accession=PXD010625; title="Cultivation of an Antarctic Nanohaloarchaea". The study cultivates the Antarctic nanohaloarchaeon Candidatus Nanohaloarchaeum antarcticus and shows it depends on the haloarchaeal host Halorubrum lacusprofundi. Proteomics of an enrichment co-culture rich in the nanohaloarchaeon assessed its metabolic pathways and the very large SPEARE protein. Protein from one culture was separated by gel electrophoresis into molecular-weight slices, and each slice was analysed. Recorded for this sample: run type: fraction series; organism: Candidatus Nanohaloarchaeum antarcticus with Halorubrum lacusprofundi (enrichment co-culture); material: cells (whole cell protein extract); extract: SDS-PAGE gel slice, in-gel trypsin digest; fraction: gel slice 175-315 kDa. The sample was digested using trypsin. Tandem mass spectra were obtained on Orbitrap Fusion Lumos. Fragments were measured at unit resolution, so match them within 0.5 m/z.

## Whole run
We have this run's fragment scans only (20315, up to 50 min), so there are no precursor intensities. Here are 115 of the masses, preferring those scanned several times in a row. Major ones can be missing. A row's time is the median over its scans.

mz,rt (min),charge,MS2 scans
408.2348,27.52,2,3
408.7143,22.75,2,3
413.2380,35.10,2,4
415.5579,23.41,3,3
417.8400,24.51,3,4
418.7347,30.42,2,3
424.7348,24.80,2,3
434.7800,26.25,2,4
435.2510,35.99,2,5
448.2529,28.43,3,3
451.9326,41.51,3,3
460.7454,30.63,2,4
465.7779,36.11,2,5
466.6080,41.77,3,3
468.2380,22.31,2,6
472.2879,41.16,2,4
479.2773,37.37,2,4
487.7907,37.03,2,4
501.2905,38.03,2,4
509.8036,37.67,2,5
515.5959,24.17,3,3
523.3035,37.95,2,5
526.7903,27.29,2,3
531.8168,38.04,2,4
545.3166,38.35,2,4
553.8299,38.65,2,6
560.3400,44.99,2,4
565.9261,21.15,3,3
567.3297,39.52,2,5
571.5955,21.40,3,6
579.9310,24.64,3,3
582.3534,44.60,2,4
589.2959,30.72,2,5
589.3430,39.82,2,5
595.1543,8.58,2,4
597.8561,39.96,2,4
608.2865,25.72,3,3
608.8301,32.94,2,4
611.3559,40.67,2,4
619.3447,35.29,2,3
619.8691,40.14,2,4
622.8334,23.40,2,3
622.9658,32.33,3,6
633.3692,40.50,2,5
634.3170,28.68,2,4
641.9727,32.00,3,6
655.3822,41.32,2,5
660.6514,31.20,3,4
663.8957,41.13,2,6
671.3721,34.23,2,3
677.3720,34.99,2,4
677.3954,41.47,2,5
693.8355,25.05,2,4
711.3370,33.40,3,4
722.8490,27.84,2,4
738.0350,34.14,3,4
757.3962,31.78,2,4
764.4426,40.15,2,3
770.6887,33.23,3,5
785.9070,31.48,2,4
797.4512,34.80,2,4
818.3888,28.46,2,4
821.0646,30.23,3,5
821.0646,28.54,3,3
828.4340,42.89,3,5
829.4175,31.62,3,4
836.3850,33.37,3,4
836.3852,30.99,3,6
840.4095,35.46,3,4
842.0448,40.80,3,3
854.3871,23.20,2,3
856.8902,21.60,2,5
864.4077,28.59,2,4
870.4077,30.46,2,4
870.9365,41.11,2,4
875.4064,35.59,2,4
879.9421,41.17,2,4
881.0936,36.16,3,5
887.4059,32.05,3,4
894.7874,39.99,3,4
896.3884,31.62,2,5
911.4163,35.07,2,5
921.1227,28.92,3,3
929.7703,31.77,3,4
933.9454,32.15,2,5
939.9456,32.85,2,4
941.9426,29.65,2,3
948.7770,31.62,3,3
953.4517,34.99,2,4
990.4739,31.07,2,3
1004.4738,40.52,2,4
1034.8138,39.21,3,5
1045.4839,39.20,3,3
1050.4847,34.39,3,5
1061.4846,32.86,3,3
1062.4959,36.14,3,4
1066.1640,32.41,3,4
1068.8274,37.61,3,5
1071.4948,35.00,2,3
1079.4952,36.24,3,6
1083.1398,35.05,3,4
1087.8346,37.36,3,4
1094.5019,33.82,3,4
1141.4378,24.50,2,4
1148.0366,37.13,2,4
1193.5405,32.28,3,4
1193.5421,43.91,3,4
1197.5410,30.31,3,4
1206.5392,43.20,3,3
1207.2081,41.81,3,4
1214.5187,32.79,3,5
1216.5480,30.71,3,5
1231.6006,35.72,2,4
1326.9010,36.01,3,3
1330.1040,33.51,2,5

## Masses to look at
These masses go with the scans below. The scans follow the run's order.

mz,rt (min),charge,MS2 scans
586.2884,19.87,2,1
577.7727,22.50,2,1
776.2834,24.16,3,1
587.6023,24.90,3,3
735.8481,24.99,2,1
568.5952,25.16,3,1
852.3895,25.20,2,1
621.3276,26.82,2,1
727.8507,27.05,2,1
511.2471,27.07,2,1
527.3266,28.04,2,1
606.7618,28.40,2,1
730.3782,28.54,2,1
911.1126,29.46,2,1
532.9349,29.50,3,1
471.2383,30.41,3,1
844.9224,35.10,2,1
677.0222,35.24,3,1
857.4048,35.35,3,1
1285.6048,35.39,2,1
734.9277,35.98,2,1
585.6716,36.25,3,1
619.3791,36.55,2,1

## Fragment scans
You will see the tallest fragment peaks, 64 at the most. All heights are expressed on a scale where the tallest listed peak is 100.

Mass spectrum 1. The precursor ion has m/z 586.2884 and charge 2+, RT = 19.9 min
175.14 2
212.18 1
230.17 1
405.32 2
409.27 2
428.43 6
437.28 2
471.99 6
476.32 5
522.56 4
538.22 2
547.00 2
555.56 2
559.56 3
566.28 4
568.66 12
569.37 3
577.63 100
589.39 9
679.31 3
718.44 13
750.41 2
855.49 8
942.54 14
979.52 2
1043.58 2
Fragment assignments: p-H2O++ = 577.63; y8 = 942.54; y6 = 718.44; y5 = 589.39; y7 = 855.49; y8++ = 471.99; y7++ = 428.43; y4 = 476.32; b5-NH3 = 566.28; y9++ = 522.56; b6-NH3 = 679.31; b4-NH3 = 437.28; y3 = 405.32; b7-NH3 = 750.41; b9-H2O = 979.52; y1 = 175.14; y9 = 1043.58; b2 = 230.17; b2-H2O = 212.18
Plausible peptides:
1. QTSHELATER	near certain

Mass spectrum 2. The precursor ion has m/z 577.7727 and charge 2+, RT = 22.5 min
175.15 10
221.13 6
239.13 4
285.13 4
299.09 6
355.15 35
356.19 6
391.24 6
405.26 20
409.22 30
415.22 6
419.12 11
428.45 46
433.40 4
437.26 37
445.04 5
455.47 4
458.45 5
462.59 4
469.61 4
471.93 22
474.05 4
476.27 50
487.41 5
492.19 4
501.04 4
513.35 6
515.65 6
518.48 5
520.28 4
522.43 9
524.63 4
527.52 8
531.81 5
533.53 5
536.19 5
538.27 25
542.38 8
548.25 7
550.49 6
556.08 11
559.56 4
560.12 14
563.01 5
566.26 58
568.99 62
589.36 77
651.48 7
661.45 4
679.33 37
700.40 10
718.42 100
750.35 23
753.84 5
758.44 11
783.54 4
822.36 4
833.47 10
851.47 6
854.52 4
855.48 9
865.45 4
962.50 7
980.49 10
Relative to scan 1, this peptide measures about 17.03 Da lighter. Shared peaks include scan 1's y3, y4, y5, y6, y7, y7++, y8++ and y9++.
Fragment assignments: y6 = 718.42; y5 = 589.36; p-H2O++ = 568.99; b5 = 566.26; y4 = 476.27; y7++ = 428.45; b4 = 437.26; b6 = 679.33; a4 = 409.22; a5 = 538.27; b7 = 750.35; y8++ = 471.93; y3 = 405.26; b4-H2O = 419.12; y6-H2O = 700.40; y1 = 175.15; b8-H2O = 833.47; b9 = 980.49; y9++ = 522.43; y7 = 855.48; b9-H2O = 962.50; b5-H2O = 548.25; b8 = 851.47
Plausible peptides:
1. [Gln->pyro-Glu]-QTSHELATER	near certain

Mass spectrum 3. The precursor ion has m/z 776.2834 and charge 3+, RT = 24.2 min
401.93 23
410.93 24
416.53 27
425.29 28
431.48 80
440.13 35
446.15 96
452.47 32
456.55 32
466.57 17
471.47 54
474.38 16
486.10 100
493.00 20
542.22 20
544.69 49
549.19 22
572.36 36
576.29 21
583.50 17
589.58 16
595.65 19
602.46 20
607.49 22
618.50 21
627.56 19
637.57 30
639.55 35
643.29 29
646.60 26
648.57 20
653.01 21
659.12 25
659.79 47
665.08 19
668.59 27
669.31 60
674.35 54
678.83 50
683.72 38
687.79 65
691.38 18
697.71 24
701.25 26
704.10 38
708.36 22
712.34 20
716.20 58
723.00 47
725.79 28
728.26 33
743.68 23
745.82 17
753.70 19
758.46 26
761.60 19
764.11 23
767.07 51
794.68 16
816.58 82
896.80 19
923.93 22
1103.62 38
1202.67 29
Fragment assignments: no assignments
Plausible peptides: no confident match

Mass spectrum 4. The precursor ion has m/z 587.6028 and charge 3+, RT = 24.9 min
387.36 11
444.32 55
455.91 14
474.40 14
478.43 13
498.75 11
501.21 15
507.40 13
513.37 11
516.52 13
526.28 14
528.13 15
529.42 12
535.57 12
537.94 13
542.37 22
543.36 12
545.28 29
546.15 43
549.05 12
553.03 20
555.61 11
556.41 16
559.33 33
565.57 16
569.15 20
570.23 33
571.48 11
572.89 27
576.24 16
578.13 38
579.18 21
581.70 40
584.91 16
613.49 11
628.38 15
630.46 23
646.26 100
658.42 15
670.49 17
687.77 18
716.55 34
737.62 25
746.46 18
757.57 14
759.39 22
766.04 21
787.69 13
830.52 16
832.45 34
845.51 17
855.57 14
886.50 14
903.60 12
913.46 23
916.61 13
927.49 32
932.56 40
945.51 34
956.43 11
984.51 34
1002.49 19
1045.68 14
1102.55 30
Fragment assignments: y6 = 646.26; y4 = 444.32; p-H2O+++ = 581.70; b9-H2O = 984.51; y9 = 945.51; y13++ = 716.55; y5 = 559.33; y11++ = 572.89; b8-H2O = 913.46; y12++ = 630.46; y7 = 759.39; y14++ = 766.04; b9 = 1002.49; b13++ = 687.77; y8 = 830.52; y6-H2O = 628.38; y3 = 387.36
Plausible peptides:
1. ETVD[Carbamidomethyl]DAKDAISDGPDR	long shot
2. E[Carbamidomethyl]TVDDAKDAISDGPDR	long shot
3. ETVDD[Carbamidomethyl]AKDAISDGPDR	long shot
4. [Carbamidomethyl]-ETVDDAKDAISDGPDR	long shot

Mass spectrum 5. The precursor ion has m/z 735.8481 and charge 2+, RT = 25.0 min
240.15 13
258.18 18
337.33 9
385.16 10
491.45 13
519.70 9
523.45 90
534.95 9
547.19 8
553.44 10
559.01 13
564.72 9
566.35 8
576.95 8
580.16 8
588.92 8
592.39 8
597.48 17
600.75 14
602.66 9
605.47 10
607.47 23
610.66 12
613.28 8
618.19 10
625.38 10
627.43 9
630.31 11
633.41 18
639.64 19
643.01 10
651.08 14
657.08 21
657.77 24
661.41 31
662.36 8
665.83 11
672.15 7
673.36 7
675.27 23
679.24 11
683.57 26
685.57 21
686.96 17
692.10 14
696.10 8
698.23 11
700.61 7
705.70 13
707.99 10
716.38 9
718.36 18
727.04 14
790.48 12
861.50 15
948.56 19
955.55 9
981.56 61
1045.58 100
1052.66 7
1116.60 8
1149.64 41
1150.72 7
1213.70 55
Fragment assignments: y9 = 1045.58; y9++ or b5 = 523.45; y11 = 1213.70; b11-H2O = 1149.64; y5 = 661.41; y11++ = 607.47; y8 = 948.56; b2 = 258.18; y7 = 861.50; p-H2O++ = 727.04; b2-H2O = 240.15; y10++ = 559.01; y6 = 790.48; y10 = 1116.60; y5 13C = 662.36; y4-NH3 = 547.19; b6-H2O = 592.39
Plausible peptides:
1. EQPAPSAEPM[Oxidation]IER	near certain

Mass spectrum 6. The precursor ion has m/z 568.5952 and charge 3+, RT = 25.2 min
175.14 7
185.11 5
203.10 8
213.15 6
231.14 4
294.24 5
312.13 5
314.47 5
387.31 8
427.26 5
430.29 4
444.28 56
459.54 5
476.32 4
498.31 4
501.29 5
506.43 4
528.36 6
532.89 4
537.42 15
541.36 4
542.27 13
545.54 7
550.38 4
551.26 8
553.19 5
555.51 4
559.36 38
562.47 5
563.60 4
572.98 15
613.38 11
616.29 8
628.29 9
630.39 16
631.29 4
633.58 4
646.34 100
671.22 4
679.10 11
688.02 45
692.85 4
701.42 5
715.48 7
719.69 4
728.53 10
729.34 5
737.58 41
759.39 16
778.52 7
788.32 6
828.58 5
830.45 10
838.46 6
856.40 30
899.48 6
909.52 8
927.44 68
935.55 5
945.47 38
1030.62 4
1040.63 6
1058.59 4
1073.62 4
Fragment assignments: y6 = 646.34; b9-H2O or y9-H2O = 927.44; y4 = 444.28; y13++ = 688.02; y14++ = 737.58; y9 or b9 = 945.47; y5 = 559.36; b8-H2O = 856.40; y12++ = 630.39; y7 or b7 = 759.39; y10++ = 537.42; y11++ = 572.98; b5-H2O or y5-NH3 = 542.27; b6-H2O = 613.38; y13-H2O++ = 679.10; y14-H2O++ = 728.53; y8 = 830.45; y6-H2O = 628.29; y3 = 387.31; a2 = 203.10; y1 = 175.14; b2-H2O = 213.15; y5-H2O = 541.36; y10 = 1073.62; b10 = 1058.59; b2 = 231.14
Plausible peptides:
1. ETVDDAKDAISDGPDR	near certain

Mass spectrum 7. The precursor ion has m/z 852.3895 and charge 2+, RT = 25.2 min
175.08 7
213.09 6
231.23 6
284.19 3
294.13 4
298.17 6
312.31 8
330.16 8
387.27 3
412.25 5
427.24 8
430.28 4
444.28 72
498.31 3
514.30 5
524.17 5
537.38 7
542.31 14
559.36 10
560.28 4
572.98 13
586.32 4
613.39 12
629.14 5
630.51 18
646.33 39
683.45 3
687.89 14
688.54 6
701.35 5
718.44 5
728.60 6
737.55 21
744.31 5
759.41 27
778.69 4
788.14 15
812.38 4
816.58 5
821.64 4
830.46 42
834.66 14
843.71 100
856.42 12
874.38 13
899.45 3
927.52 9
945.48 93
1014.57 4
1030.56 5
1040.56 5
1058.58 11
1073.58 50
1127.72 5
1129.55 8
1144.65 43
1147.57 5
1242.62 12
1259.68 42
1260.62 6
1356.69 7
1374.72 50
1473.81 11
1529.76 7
The same neutral mass as scan 6, in a different charge state and at about the same time. Recurring here: scan 6's y6, y8, y10, y10++, y11++, y12++, y13++ and y14++.
Fragment assignments: p-H2O++ = 843.71; y9 = 945.48; y4 = 444.28; y13 = 1374.72; y10 = 1073.58; y11 = 1144.65; y12 = 1259.68; y8 = 830.46; y6 = 646.33; b7 or y7 = 759.41; y14++ = 737.55; y12++ = 630.51; y15++ = 788.14; y13++ = 687.89; b5-H2O or y5-NH3 = 542.31; y11++ = 572.98; b8 = 874.38; b12-H2O or y12-NH3 = 1242.62; b6-H2O = 613.39; b8-H2O = 856.42; y14 = 1473.81; b10 = 1058.58; y5 = 559.36; y9-H2O or b9-H2O = 927.52; b3-H2O = 312.31; b3 = 330.16; y13-H2O = 1356.69; y10++ = 537.38; y1 = 175.08; b15 = 1529.76; b2 = 231.23; b2-H2O = 213.09; b12 = 1260.62; a10 = 1030.56; b10-H2O = 1040.56; y8-H2O = 812.38; b5 = 560.28; y3 = 387.27
Plausible peptides:
1. ETVDDAKDAISDGPDR	near certain

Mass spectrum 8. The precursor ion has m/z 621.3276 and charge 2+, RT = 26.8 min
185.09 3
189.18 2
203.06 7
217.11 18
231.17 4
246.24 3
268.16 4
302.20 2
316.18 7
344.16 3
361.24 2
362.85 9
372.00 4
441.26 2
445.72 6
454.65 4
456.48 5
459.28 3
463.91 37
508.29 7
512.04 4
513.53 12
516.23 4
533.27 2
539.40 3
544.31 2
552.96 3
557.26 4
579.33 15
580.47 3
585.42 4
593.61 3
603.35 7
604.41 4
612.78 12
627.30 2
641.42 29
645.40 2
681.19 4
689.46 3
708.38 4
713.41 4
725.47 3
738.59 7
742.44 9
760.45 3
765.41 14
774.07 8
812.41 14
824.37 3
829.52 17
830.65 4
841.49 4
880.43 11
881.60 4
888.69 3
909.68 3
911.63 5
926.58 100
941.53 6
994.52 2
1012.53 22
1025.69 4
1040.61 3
Fragment assignments: y9 = 926.58; y9++ = 463.91; y6 = 641.42; b2 = 217.11; y8 = 829.52; y8-NH3 = 812.41; y10++ = 513.53; y7-H2O++ = 362.85; y7 = 742.44; b3 = 316.18; y10 = 1025.69; y8 13C = 830.65; y2 = 246.24; y7-NH3 = 725.47; y5 = 544.31; a2 = 189.18
Plausible peptides:
1. SEVPSTPANLAR	near certain

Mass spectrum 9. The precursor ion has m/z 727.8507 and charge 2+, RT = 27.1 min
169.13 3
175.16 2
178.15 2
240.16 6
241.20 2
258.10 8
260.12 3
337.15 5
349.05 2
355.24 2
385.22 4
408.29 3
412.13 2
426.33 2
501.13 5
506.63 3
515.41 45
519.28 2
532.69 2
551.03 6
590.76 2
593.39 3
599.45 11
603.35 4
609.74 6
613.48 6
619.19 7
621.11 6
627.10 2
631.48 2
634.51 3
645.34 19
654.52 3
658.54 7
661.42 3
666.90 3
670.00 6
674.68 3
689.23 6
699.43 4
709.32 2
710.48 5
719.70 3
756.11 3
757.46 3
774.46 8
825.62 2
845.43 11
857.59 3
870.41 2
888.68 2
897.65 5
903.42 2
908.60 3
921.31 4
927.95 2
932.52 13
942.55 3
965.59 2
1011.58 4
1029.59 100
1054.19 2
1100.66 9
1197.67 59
Compared with scan 5, the neutral mass is about 15.99 Da lighter. Recurring here: scan 5's b2. Shifted by that mass: scan 5's y5 to 645.34, y6 to 774.46, y7 to 845.43, y8 to 932.52, y9 to 1029.59.
Fragment assignments: y9 = 1029.59; y11 = 1197.67; y9++ = 515.41; y5 = 645.34; y8 = 932.52; y11++ = 599.45; y7 = 845.43; y10 = 1100.66; b2 = 258.10; y6 = 774.46; b2-H2O = 240.16; y10++ = 551.03; b3-H2O = 337.15; y9-H2O = 1011.58; y6-NH3 = 757.46; b4-H2O = 408.29; b6-NH3 = 593.39; b3 = 355.24; b4 = 426.33; y1 = 175.16
Plausible peptides:
1. EQPAPSAEPMIER	near certain

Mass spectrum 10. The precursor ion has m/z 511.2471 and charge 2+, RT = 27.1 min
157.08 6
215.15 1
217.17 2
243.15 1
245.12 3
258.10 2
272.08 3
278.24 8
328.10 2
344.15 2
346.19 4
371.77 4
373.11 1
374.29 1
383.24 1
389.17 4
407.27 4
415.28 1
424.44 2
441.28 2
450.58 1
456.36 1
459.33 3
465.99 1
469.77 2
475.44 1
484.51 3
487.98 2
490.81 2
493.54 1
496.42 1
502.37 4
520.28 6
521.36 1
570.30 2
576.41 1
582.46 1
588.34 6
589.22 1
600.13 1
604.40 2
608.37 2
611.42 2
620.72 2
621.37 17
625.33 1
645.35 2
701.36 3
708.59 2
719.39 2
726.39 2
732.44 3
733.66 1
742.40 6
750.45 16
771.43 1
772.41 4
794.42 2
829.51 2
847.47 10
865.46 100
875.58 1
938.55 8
Fragment assignments: y7 = 865.46; y5 = 621.37; y6 = 750.45; y7-H2O or a8 = 847.47; y2 = 278.24; y4 = 520.28; b2 = 157.08; y3 = 407.27; y3-H2O = 389.17; y6-H2O = 732.44; b3 = 272.08; y4 13C = 521.36
Plausible peptides:
1. GVDETLEMK	near certain

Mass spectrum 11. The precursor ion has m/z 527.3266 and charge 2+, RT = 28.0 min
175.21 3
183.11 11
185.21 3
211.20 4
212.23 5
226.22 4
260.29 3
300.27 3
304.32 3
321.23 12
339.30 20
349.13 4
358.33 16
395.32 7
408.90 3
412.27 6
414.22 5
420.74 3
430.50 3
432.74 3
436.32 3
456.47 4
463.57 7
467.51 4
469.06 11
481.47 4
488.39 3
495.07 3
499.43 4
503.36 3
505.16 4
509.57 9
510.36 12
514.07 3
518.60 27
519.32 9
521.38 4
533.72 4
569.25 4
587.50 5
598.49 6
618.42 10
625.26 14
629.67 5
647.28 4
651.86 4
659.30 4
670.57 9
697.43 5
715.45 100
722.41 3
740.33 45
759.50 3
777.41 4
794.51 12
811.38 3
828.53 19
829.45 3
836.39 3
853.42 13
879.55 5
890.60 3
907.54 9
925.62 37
Fragment assignments: y7 = 715.45; y9 = 925.62; p-H2O++ = 518.60; b3 = 339.30; y8 = 828.53; y7++ = 358.33; b8 = 794.51; b3-H2O = 321.23; y6 = 618.42; b9 = 907.54; y7-H2O = 697.43; a9 = 879.55; y5 = 521.38; b2 = 226.22; b8-NH3 = 777.41; y8 13C = 829.45; y2 = 260.29; y5-H2O = 503.36; b9-NH3 = 890.60; b4 = 436.32
Plausible peptides:
1. KPIPPGGFLK	near certain

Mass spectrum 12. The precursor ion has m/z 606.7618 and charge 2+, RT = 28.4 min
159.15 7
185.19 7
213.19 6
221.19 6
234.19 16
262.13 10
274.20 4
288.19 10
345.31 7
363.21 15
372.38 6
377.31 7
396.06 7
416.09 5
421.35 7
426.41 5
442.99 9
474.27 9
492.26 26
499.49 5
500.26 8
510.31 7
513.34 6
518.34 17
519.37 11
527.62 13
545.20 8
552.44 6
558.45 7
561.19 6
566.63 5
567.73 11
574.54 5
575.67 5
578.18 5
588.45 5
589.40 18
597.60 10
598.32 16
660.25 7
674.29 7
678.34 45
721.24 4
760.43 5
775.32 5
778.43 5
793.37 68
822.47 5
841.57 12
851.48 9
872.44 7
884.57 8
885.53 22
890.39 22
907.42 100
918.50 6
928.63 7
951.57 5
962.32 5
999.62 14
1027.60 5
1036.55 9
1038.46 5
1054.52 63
Fragment assignments: y7 = 907.42; y6 = 793.37; y8 = 1054.52; y5 = 678.34; y4 = 492.26; y7-NH3 = 890.39; y2 = 234.19; y3 = 363.21; y8++ = 527.62; p-H2O++ = 597.60; b3-H2O = 288.19; y8-H2O = 1036.55; y4-H2O = 474.27; y5-H2O = 660.25; y6-H2O = 775.32; a9 = 1038.46; b8-NH3 = 962.32; b6 = 721.24
Plausible peptides:
1. GTFNDWEESK	near certain

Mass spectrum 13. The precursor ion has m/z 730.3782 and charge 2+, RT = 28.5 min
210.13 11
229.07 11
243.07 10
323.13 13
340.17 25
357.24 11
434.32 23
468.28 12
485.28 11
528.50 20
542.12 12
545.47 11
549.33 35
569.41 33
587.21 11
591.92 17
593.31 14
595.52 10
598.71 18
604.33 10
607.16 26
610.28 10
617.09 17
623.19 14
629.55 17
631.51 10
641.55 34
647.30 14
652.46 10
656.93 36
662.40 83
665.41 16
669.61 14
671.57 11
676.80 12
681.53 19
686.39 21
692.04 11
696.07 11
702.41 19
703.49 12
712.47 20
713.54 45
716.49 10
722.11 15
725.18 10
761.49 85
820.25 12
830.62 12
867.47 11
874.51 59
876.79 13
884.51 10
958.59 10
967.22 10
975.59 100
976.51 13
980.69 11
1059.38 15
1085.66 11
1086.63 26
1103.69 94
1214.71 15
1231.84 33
Fragment assignments: y9 = 975.59; y10 = 1103.69; y7 = 761.49; y6 = 662.40; y8 = 874.51; y5 = 549.33; y11 = 1231.84; y10-NH3 = 1086.63; b3-NH3 = 340.17; y4 = 434.32; y11-NH3 = 1214.71; y9 13C = 976.51; b4-NH3 = 468.28; b3 = 357.24; b2 = 229.07; y10-H2O = 1085.66; b4 = 485.28; y9-NH3 = 958.59
Plausible peptides:
1. NNQQTLVLDTTGR	near certain

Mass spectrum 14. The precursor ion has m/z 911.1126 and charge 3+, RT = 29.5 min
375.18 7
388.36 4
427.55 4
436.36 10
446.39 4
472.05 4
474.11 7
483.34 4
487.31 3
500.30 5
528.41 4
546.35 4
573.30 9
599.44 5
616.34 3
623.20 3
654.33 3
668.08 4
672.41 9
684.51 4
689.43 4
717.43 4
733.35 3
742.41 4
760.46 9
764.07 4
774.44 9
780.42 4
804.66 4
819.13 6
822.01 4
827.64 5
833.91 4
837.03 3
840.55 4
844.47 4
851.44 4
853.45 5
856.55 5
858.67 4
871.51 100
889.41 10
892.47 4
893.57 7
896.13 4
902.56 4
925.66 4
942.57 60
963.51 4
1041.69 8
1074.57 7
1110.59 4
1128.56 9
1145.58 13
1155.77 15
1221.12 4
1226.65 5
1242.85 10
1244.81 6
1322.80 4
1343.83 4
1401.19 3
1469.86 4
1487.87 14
Fragment assignments: y8 = 871.51; y9 = 942.57; y11 = 1155.77; y15 = 1487.87; b11 = 1145.58; y8++ = 436.36; y12 = 1242.85; b8 = 889.41; b7 = 760.46; b11++ = 573.30; y7 = 774.44; b11-NH3 = 1128.56; y13++ or b6-NH3 = 672.41; y10 = 1041.69; y18++ = 893.57; b10 = 1074.57; b3 = 375.18; b12 = 1244.81; y5-NH3 = 599.44; b12-H2O = 1226.65; y6 = 717.43; y13 = 1343.83; b7-H2O = 742.41; b6 = 689.43; y3 = 388.36; y4 = 487.31; y5 = 616.34
Plausible peptides:
1. PYNVTNAEGQAVSGTSNVAPGTEVNVR	near certain

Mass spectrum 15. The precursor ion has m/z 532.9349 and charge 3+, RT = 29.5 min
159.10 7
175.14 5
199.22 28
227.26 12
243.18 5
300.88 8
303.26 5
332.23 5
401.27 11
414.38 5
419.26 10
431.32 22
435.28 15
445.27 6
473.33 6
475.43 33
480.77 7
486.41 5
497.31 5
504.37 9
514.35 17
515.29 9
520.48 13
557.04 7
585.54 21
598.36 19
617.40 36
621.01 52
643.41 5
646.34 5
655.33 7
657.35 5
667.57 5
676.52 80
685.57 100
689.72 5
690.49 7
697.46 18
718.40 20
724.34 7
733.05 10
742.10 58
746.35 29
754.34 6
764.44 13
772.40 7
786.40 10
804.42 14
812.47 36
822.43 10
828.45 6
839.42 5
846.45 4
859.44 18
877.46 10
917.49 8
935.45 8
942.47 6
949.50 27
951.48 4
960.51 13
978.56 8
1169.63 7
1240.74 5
Fragment assignments: y11++ = 685.57; y11-H2O++ = 676.52; y12++ = 742.10; y10++ = 621.01; y6 = 812.47; y7++ = 475.43; a2 = 199.22; y7 = 949.50; y9++ = 585.54; y4 = 598.36; y5 = 697.46; y3 = 435.28; b2 = 227.26; y12-H2O++ = 733.05; y8++ = 557.04; y9 = 1169.63; y1 = 175.14
Plausible peptides:
1. LLEAGYHDVYPYR with an M+1 precursor	near certain

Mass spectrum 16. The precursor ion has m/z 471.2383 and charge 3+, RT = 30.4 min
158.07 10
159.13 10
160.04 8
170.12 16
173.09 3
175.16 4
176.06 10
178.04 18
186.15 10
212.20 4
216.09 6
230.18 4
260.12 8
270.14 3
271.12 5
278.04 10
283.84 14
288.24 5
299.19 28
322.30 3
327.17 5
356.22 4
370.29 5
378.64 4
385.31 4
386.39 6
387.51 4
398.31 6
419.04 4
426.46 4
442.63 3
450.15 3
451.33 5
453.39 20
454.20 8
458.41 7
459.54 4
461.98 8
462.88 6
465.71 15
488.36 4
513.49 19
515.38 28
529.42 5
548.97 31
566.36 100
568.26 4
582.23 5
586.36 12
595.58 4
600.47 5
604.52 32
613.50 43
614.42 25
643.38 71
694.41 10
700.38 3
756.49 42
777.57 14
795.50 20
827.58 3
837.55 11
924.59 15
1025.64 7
Fragment assignments: y4 = 566.36; y10++ = 613.50; y10-H2O++ = 604.52; y9++ = 548.97; y6 = 795.50; y8++ = 513.49; y7 = 924.59; y4++ = 283.84; y5 = 694.41; immonium W = 159.13; y1-NH3 = 158.07; y8 = 1025.64; y6++ = 398.31; y3-H2O = 451.33; a2 = 288.24; y1 = 175.16; b4 = 488.36; y2 = 322.30; b6-H2O = 700.38
Plausible peptides:
1. WEATETKPFFR	near certain

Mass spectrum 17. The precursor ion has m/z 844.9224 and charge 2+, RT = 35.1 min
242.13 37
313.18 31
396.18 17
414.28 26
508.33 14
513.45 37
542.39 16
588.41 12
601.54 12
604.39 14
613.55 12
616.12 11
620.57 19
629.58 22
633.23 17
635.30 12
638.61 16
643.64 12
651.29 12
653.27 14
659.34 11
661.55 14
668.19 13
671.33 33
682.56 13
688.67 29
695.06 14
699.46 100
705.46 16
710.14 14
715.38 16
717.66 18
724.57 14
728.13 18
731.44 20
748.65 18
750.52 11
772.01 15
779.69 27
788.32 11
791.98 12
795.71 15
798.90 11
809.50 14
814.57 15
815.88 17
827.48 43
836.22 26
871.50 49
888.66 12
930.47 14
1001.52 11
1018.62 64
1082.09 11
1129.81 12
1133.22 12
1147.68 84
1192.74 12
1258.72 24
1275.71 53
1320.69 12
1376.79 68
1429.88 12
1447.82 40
Fragment assignments: y5 = 699.46; y9 = 1147.68; y11 = 1376.79; y8 = 1018.62; y10 = 1275.71; y7 = 871.50; y12 = 1447.82; y4 = 513.45; b2 = 242.13; b6 = 671.33; b3 = 313.18; p-H2O++ = 836.22; b4 = 414.28; y10-NH3 = 1258.72; b4-H2O = 396.18; y10++ = 638.61; b5 = 542.39; y6 = 814.57; y12++ = 724.57; b6-H2O = 653.27; y5-NH3 = 682.56
Plausible peptides:
1. [Acetyl]-AQATQEFGDWPLKR	near certain

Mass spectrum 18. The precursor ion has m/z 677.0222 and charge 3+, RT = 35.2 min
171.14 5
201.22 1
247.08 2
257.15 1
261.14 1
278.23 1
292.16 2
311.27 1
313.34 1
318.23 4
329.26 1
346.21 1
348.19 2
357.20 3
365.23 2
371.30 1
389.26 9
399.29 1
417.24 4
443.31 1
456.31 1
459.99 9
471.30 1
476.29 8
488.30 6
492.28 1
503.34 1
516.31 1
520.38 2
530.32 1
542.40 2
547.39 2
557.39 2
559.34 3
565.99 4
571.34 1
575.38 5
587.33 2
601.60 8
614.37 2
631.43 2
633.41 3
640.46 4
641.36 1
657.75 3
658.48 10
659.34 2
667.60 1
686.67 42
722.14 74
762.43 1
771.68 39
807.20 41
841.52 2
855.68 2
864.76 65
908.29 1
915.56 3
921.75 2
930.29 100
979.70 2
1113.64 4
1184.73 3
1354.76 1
Fragment assignments: y17++ = 930.29; y13++ = 722.14; y16++ = 864.76; y12++ = 686.67; y15++ = 807.20; y14++ = 771.68; y7++ = 459.99; a4 = 389.26; y10++ = 601.60; b5 = 488.30; b2 = 171.14; y9-NH3 = 1113.64; y9++ = 565.99; b4 = 417.24; b7-H2O = 640.46; y10-NH3 = 1184.73; a6 = 559.34; y5 = 633.41; b12-H2O++ = 547.39; b6 = 587.33; b7-H2O 13C = 641.36
Plausible peptides:
1. AVMDAVAGIAPDRELPTFR	near certain

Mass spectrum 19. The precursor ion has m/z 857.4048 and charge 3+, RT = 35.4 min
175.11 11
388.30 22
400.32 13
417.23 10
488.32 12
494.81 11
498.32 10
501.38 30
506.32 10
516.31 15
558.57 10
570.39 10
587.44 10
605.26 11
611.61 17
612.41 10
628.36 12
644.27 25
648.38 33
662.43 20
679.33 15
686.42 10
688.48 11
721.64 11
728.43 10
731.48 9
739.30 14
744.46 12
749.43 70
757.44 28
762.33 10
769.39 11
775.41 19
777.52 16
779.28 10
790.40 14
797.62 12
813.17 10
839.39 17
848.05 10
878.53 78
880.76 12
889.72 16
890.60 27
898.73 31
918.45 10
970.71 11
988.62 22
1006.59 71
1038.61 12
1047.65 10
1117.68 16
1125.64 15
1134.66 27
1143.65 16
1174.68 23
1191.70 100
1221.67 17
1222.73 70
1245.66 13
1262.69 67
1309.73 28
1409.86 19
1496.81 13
Fragment assignments: y10 = 1191.70; y7 = 878.53; y8 = 1006.59; y6 = 749.43; y11 = 1262.69; y5 = 648.38; y16++ = 898.73; y4 = 501.38; b8-H2O = 757.44; y9 = 1134.66; b7-H2O = 644.27; y10-NH3 = 1174.68; y3 = 388.30; y8-H2O = 988.62; b7 = 662.43; b8 = 775.41; y12 = 1409.86; y13 = 1496.81; b5-H2O = 400.32; y11-NH3 = 1245.66; b2 or y1 = 175.11; y6-H2O = 731.48
Plausible peptides:
1. SSATAEDLPDSSFAGQQETFLNVR	near certain

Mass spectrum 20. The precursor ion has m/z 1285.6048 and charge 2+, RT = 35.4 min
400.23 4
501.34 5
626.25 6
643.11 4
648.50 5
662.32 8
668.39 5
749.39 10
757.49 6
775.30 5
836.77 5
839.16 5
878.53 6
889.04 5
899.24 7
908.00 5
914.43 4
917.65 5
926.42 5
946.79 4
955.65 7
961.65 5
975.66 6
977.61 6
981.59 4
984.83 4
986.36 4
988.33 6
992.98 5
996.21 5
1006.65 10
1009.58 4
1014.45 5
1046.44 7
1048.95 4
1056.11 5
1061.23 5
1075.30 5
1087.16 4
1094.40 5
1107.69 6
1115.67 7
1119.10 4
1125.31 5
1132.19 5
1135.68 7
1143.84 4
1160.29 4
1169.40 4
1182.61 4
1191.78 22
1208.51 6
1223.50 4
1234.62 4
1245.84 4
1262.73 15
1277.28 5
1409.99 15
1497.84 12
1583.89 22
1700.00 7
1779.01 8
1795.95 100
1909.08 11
The same neutral mass as scan 19, at another charge and at about the same time. The peaks in common include scan 19's y4, y5, y6, y7, y8, y10, y11 and y12.
Fragment assignments: y16 = 1795.95; y14 = 1583.89; y10 = 1191.78; y12 = 1409.99; y11 = 1262.73; y17 = 1909.08; y8 = 1006.65; y6 = 749.39; y16-NH3 = 1779.01; b7 = 662.32; b8-H2O = 757.49; y7 = 878.53; y4 = 501.34; b8 = 775.30; y5 = 648.50; b5-H2O = 400.23
Plausible peptides:
1. SSATAEDLPDSSFAGQQETFLNVR	very likely

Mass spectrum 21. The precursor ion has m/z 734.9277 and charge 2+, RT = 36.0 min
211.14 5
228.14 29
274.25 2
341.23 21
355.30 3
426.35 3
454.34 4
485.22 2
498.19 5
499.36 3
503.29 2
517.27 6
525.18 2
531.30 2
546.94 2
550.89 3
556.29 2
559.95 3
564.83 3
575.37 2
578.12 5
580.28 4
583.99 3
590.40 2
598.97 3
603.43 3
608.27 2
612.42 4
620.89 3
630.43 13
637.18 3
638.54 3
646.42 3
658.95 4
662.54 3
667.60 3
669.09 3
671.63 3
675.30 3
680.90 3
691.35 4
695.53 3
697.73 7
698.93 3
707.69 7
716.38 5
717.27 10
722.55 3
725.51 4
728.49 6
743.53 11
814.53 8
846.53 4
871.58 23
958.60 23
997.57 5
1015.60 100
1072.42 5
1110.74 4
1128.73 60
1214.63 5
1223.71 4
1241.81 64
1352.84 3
Fragment assignments: y10 = 1015.60; y12 = 1241.81; y11 = 1128.73; b2 = 228.14; y8 = 871.58; y9 = 958.60; b3 = 341.23; y5 = 630.43; y6 = 743.53; y7 = 814.53; y4 = 517.27; y10-H2O = 997.57; b2-NH3 = 211.14; y12-H2O = 1223.71; b4 = 454.34; y6-H2O = 725.51; y11-H2O = 1110.74; y13-NH3 = 1352.84; a4 = 426.35; y2 = 274.25
Plausible peptides:
1. VQLLGSGAILNEVR	near certain

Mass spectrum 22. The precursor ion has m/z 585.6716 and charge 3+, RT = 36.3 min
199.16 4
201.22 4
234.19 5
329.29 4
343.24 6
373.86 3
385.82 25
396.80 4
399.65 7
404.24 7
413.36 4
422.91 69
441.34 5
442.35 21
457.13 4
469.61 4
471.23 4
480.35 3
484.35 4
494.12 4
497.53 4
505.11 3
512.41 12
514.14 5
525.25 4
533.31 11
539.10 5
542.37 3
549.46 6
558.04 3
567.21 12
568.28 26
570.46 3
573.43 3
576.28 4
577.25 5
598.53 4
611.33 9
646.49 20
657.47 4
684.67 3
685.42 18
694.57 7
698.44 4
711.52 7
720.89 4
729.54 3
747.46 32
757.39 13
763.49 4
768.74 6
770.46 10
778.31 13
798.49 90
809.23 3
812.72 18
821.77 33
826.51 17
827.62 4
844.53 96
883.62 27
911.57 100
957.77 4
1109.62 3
Fragment assignments: b8 = 911.57; y8 = 844.53; b7 = 798.49; y8++ = 422.91; y15++ = 821.77; y7 = 747.46; a8 = 883.62; y6 = 646.49; b6 = 685.42; y15-H2O++ = 812.72; y8-H2O = 826.51; y14++ = 778.31; y5 = 533.31; a7 = 770.46; y4 = 404.24; b6++ = 343.24; y2 = 234.19; y13++ = 720.89; b2 = 201.22; y8-H2O 13C = 827.62; y7-H2O = 729.54; b10 = 1109.62; b5 = 570.46
Plausible peptides:
1. ISNVRDLLPTLEAVSK	near certain

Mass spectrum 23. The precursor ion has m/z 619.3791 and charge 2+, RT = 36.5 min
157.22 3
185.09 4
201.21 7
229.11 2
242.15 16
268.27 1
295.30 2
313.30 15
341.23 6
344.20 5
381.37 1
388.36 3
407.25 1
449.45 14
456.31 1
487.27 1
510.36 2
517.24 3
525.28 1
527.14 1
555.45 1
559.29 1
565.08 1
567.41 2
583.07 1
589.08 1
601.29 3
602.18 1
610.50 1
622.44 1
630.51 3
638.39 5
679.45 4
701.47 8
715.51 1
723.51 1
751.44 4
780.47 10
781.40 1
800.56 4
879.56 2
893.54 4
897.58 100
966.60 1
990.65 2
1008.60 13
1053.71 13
Fragment assignments: y9 = 897.58; b3 = 242.15; a4 or y3-H2O = 313.30; y9++ = 449.45; y11 = 1053.71; y7 = 701.47; b4 = 341.23; b2 = 185.09; y8 = 800.56; y4 = 388.36; y6 = 630.51; a2 = 157.22; y5 = 517.24
Plausible peptides:
1. ALGVPVALEGALK	near certain

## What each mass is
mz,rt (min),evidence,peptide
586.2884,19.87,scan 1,QTSHELATER
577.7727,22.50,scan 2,[Gln->pyro-Glu]-QTSHELATER
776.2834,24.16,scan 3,unlabelled
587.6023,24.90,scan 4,ETVD[Carbamidomethyl]DAKDAISDGPDR (only a guess)
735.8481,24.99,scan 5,EQPAPSAEPM[Oxidation]IER
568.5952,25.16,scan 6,ETVDDAKDAISDGPDR
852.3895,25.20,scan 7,ETVDDAKDAISDGPDR
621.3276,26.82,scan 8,SEVPSTPANLAR
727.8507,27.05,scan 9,EQPAPSAEPMIER
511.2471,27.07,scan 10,GVDETLEMK
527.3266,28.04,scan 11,KPIPPGGFLK
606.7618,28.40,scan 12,GTFNDWEESK
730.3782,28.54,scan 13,NNQQTLVLDTTGR
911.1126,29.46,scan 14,PYNVTNAEGQAVSGTSNVAPGTEVNVR
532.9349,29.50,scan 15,LLEAGYHDVYPYR with an M+1 precursor
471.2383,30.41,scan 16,WEATETKPFFR
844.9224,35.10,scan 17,[Acetyl]-AQATQEFGDWPLKR
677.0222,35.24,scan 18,AVMDAVAGIAPDRELPTFR
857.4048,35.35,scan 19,SSATAEDLPDSSFAGQQETFLNVR
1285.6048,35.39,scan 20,SSATAEDLPDSSFAGQQETFLNVR
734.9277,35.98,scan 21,VQLLGSGAILNEVR
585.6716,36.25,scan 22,ISNVRDLLPTLEAVSK
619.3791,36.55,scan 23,ALGVPVALEGALK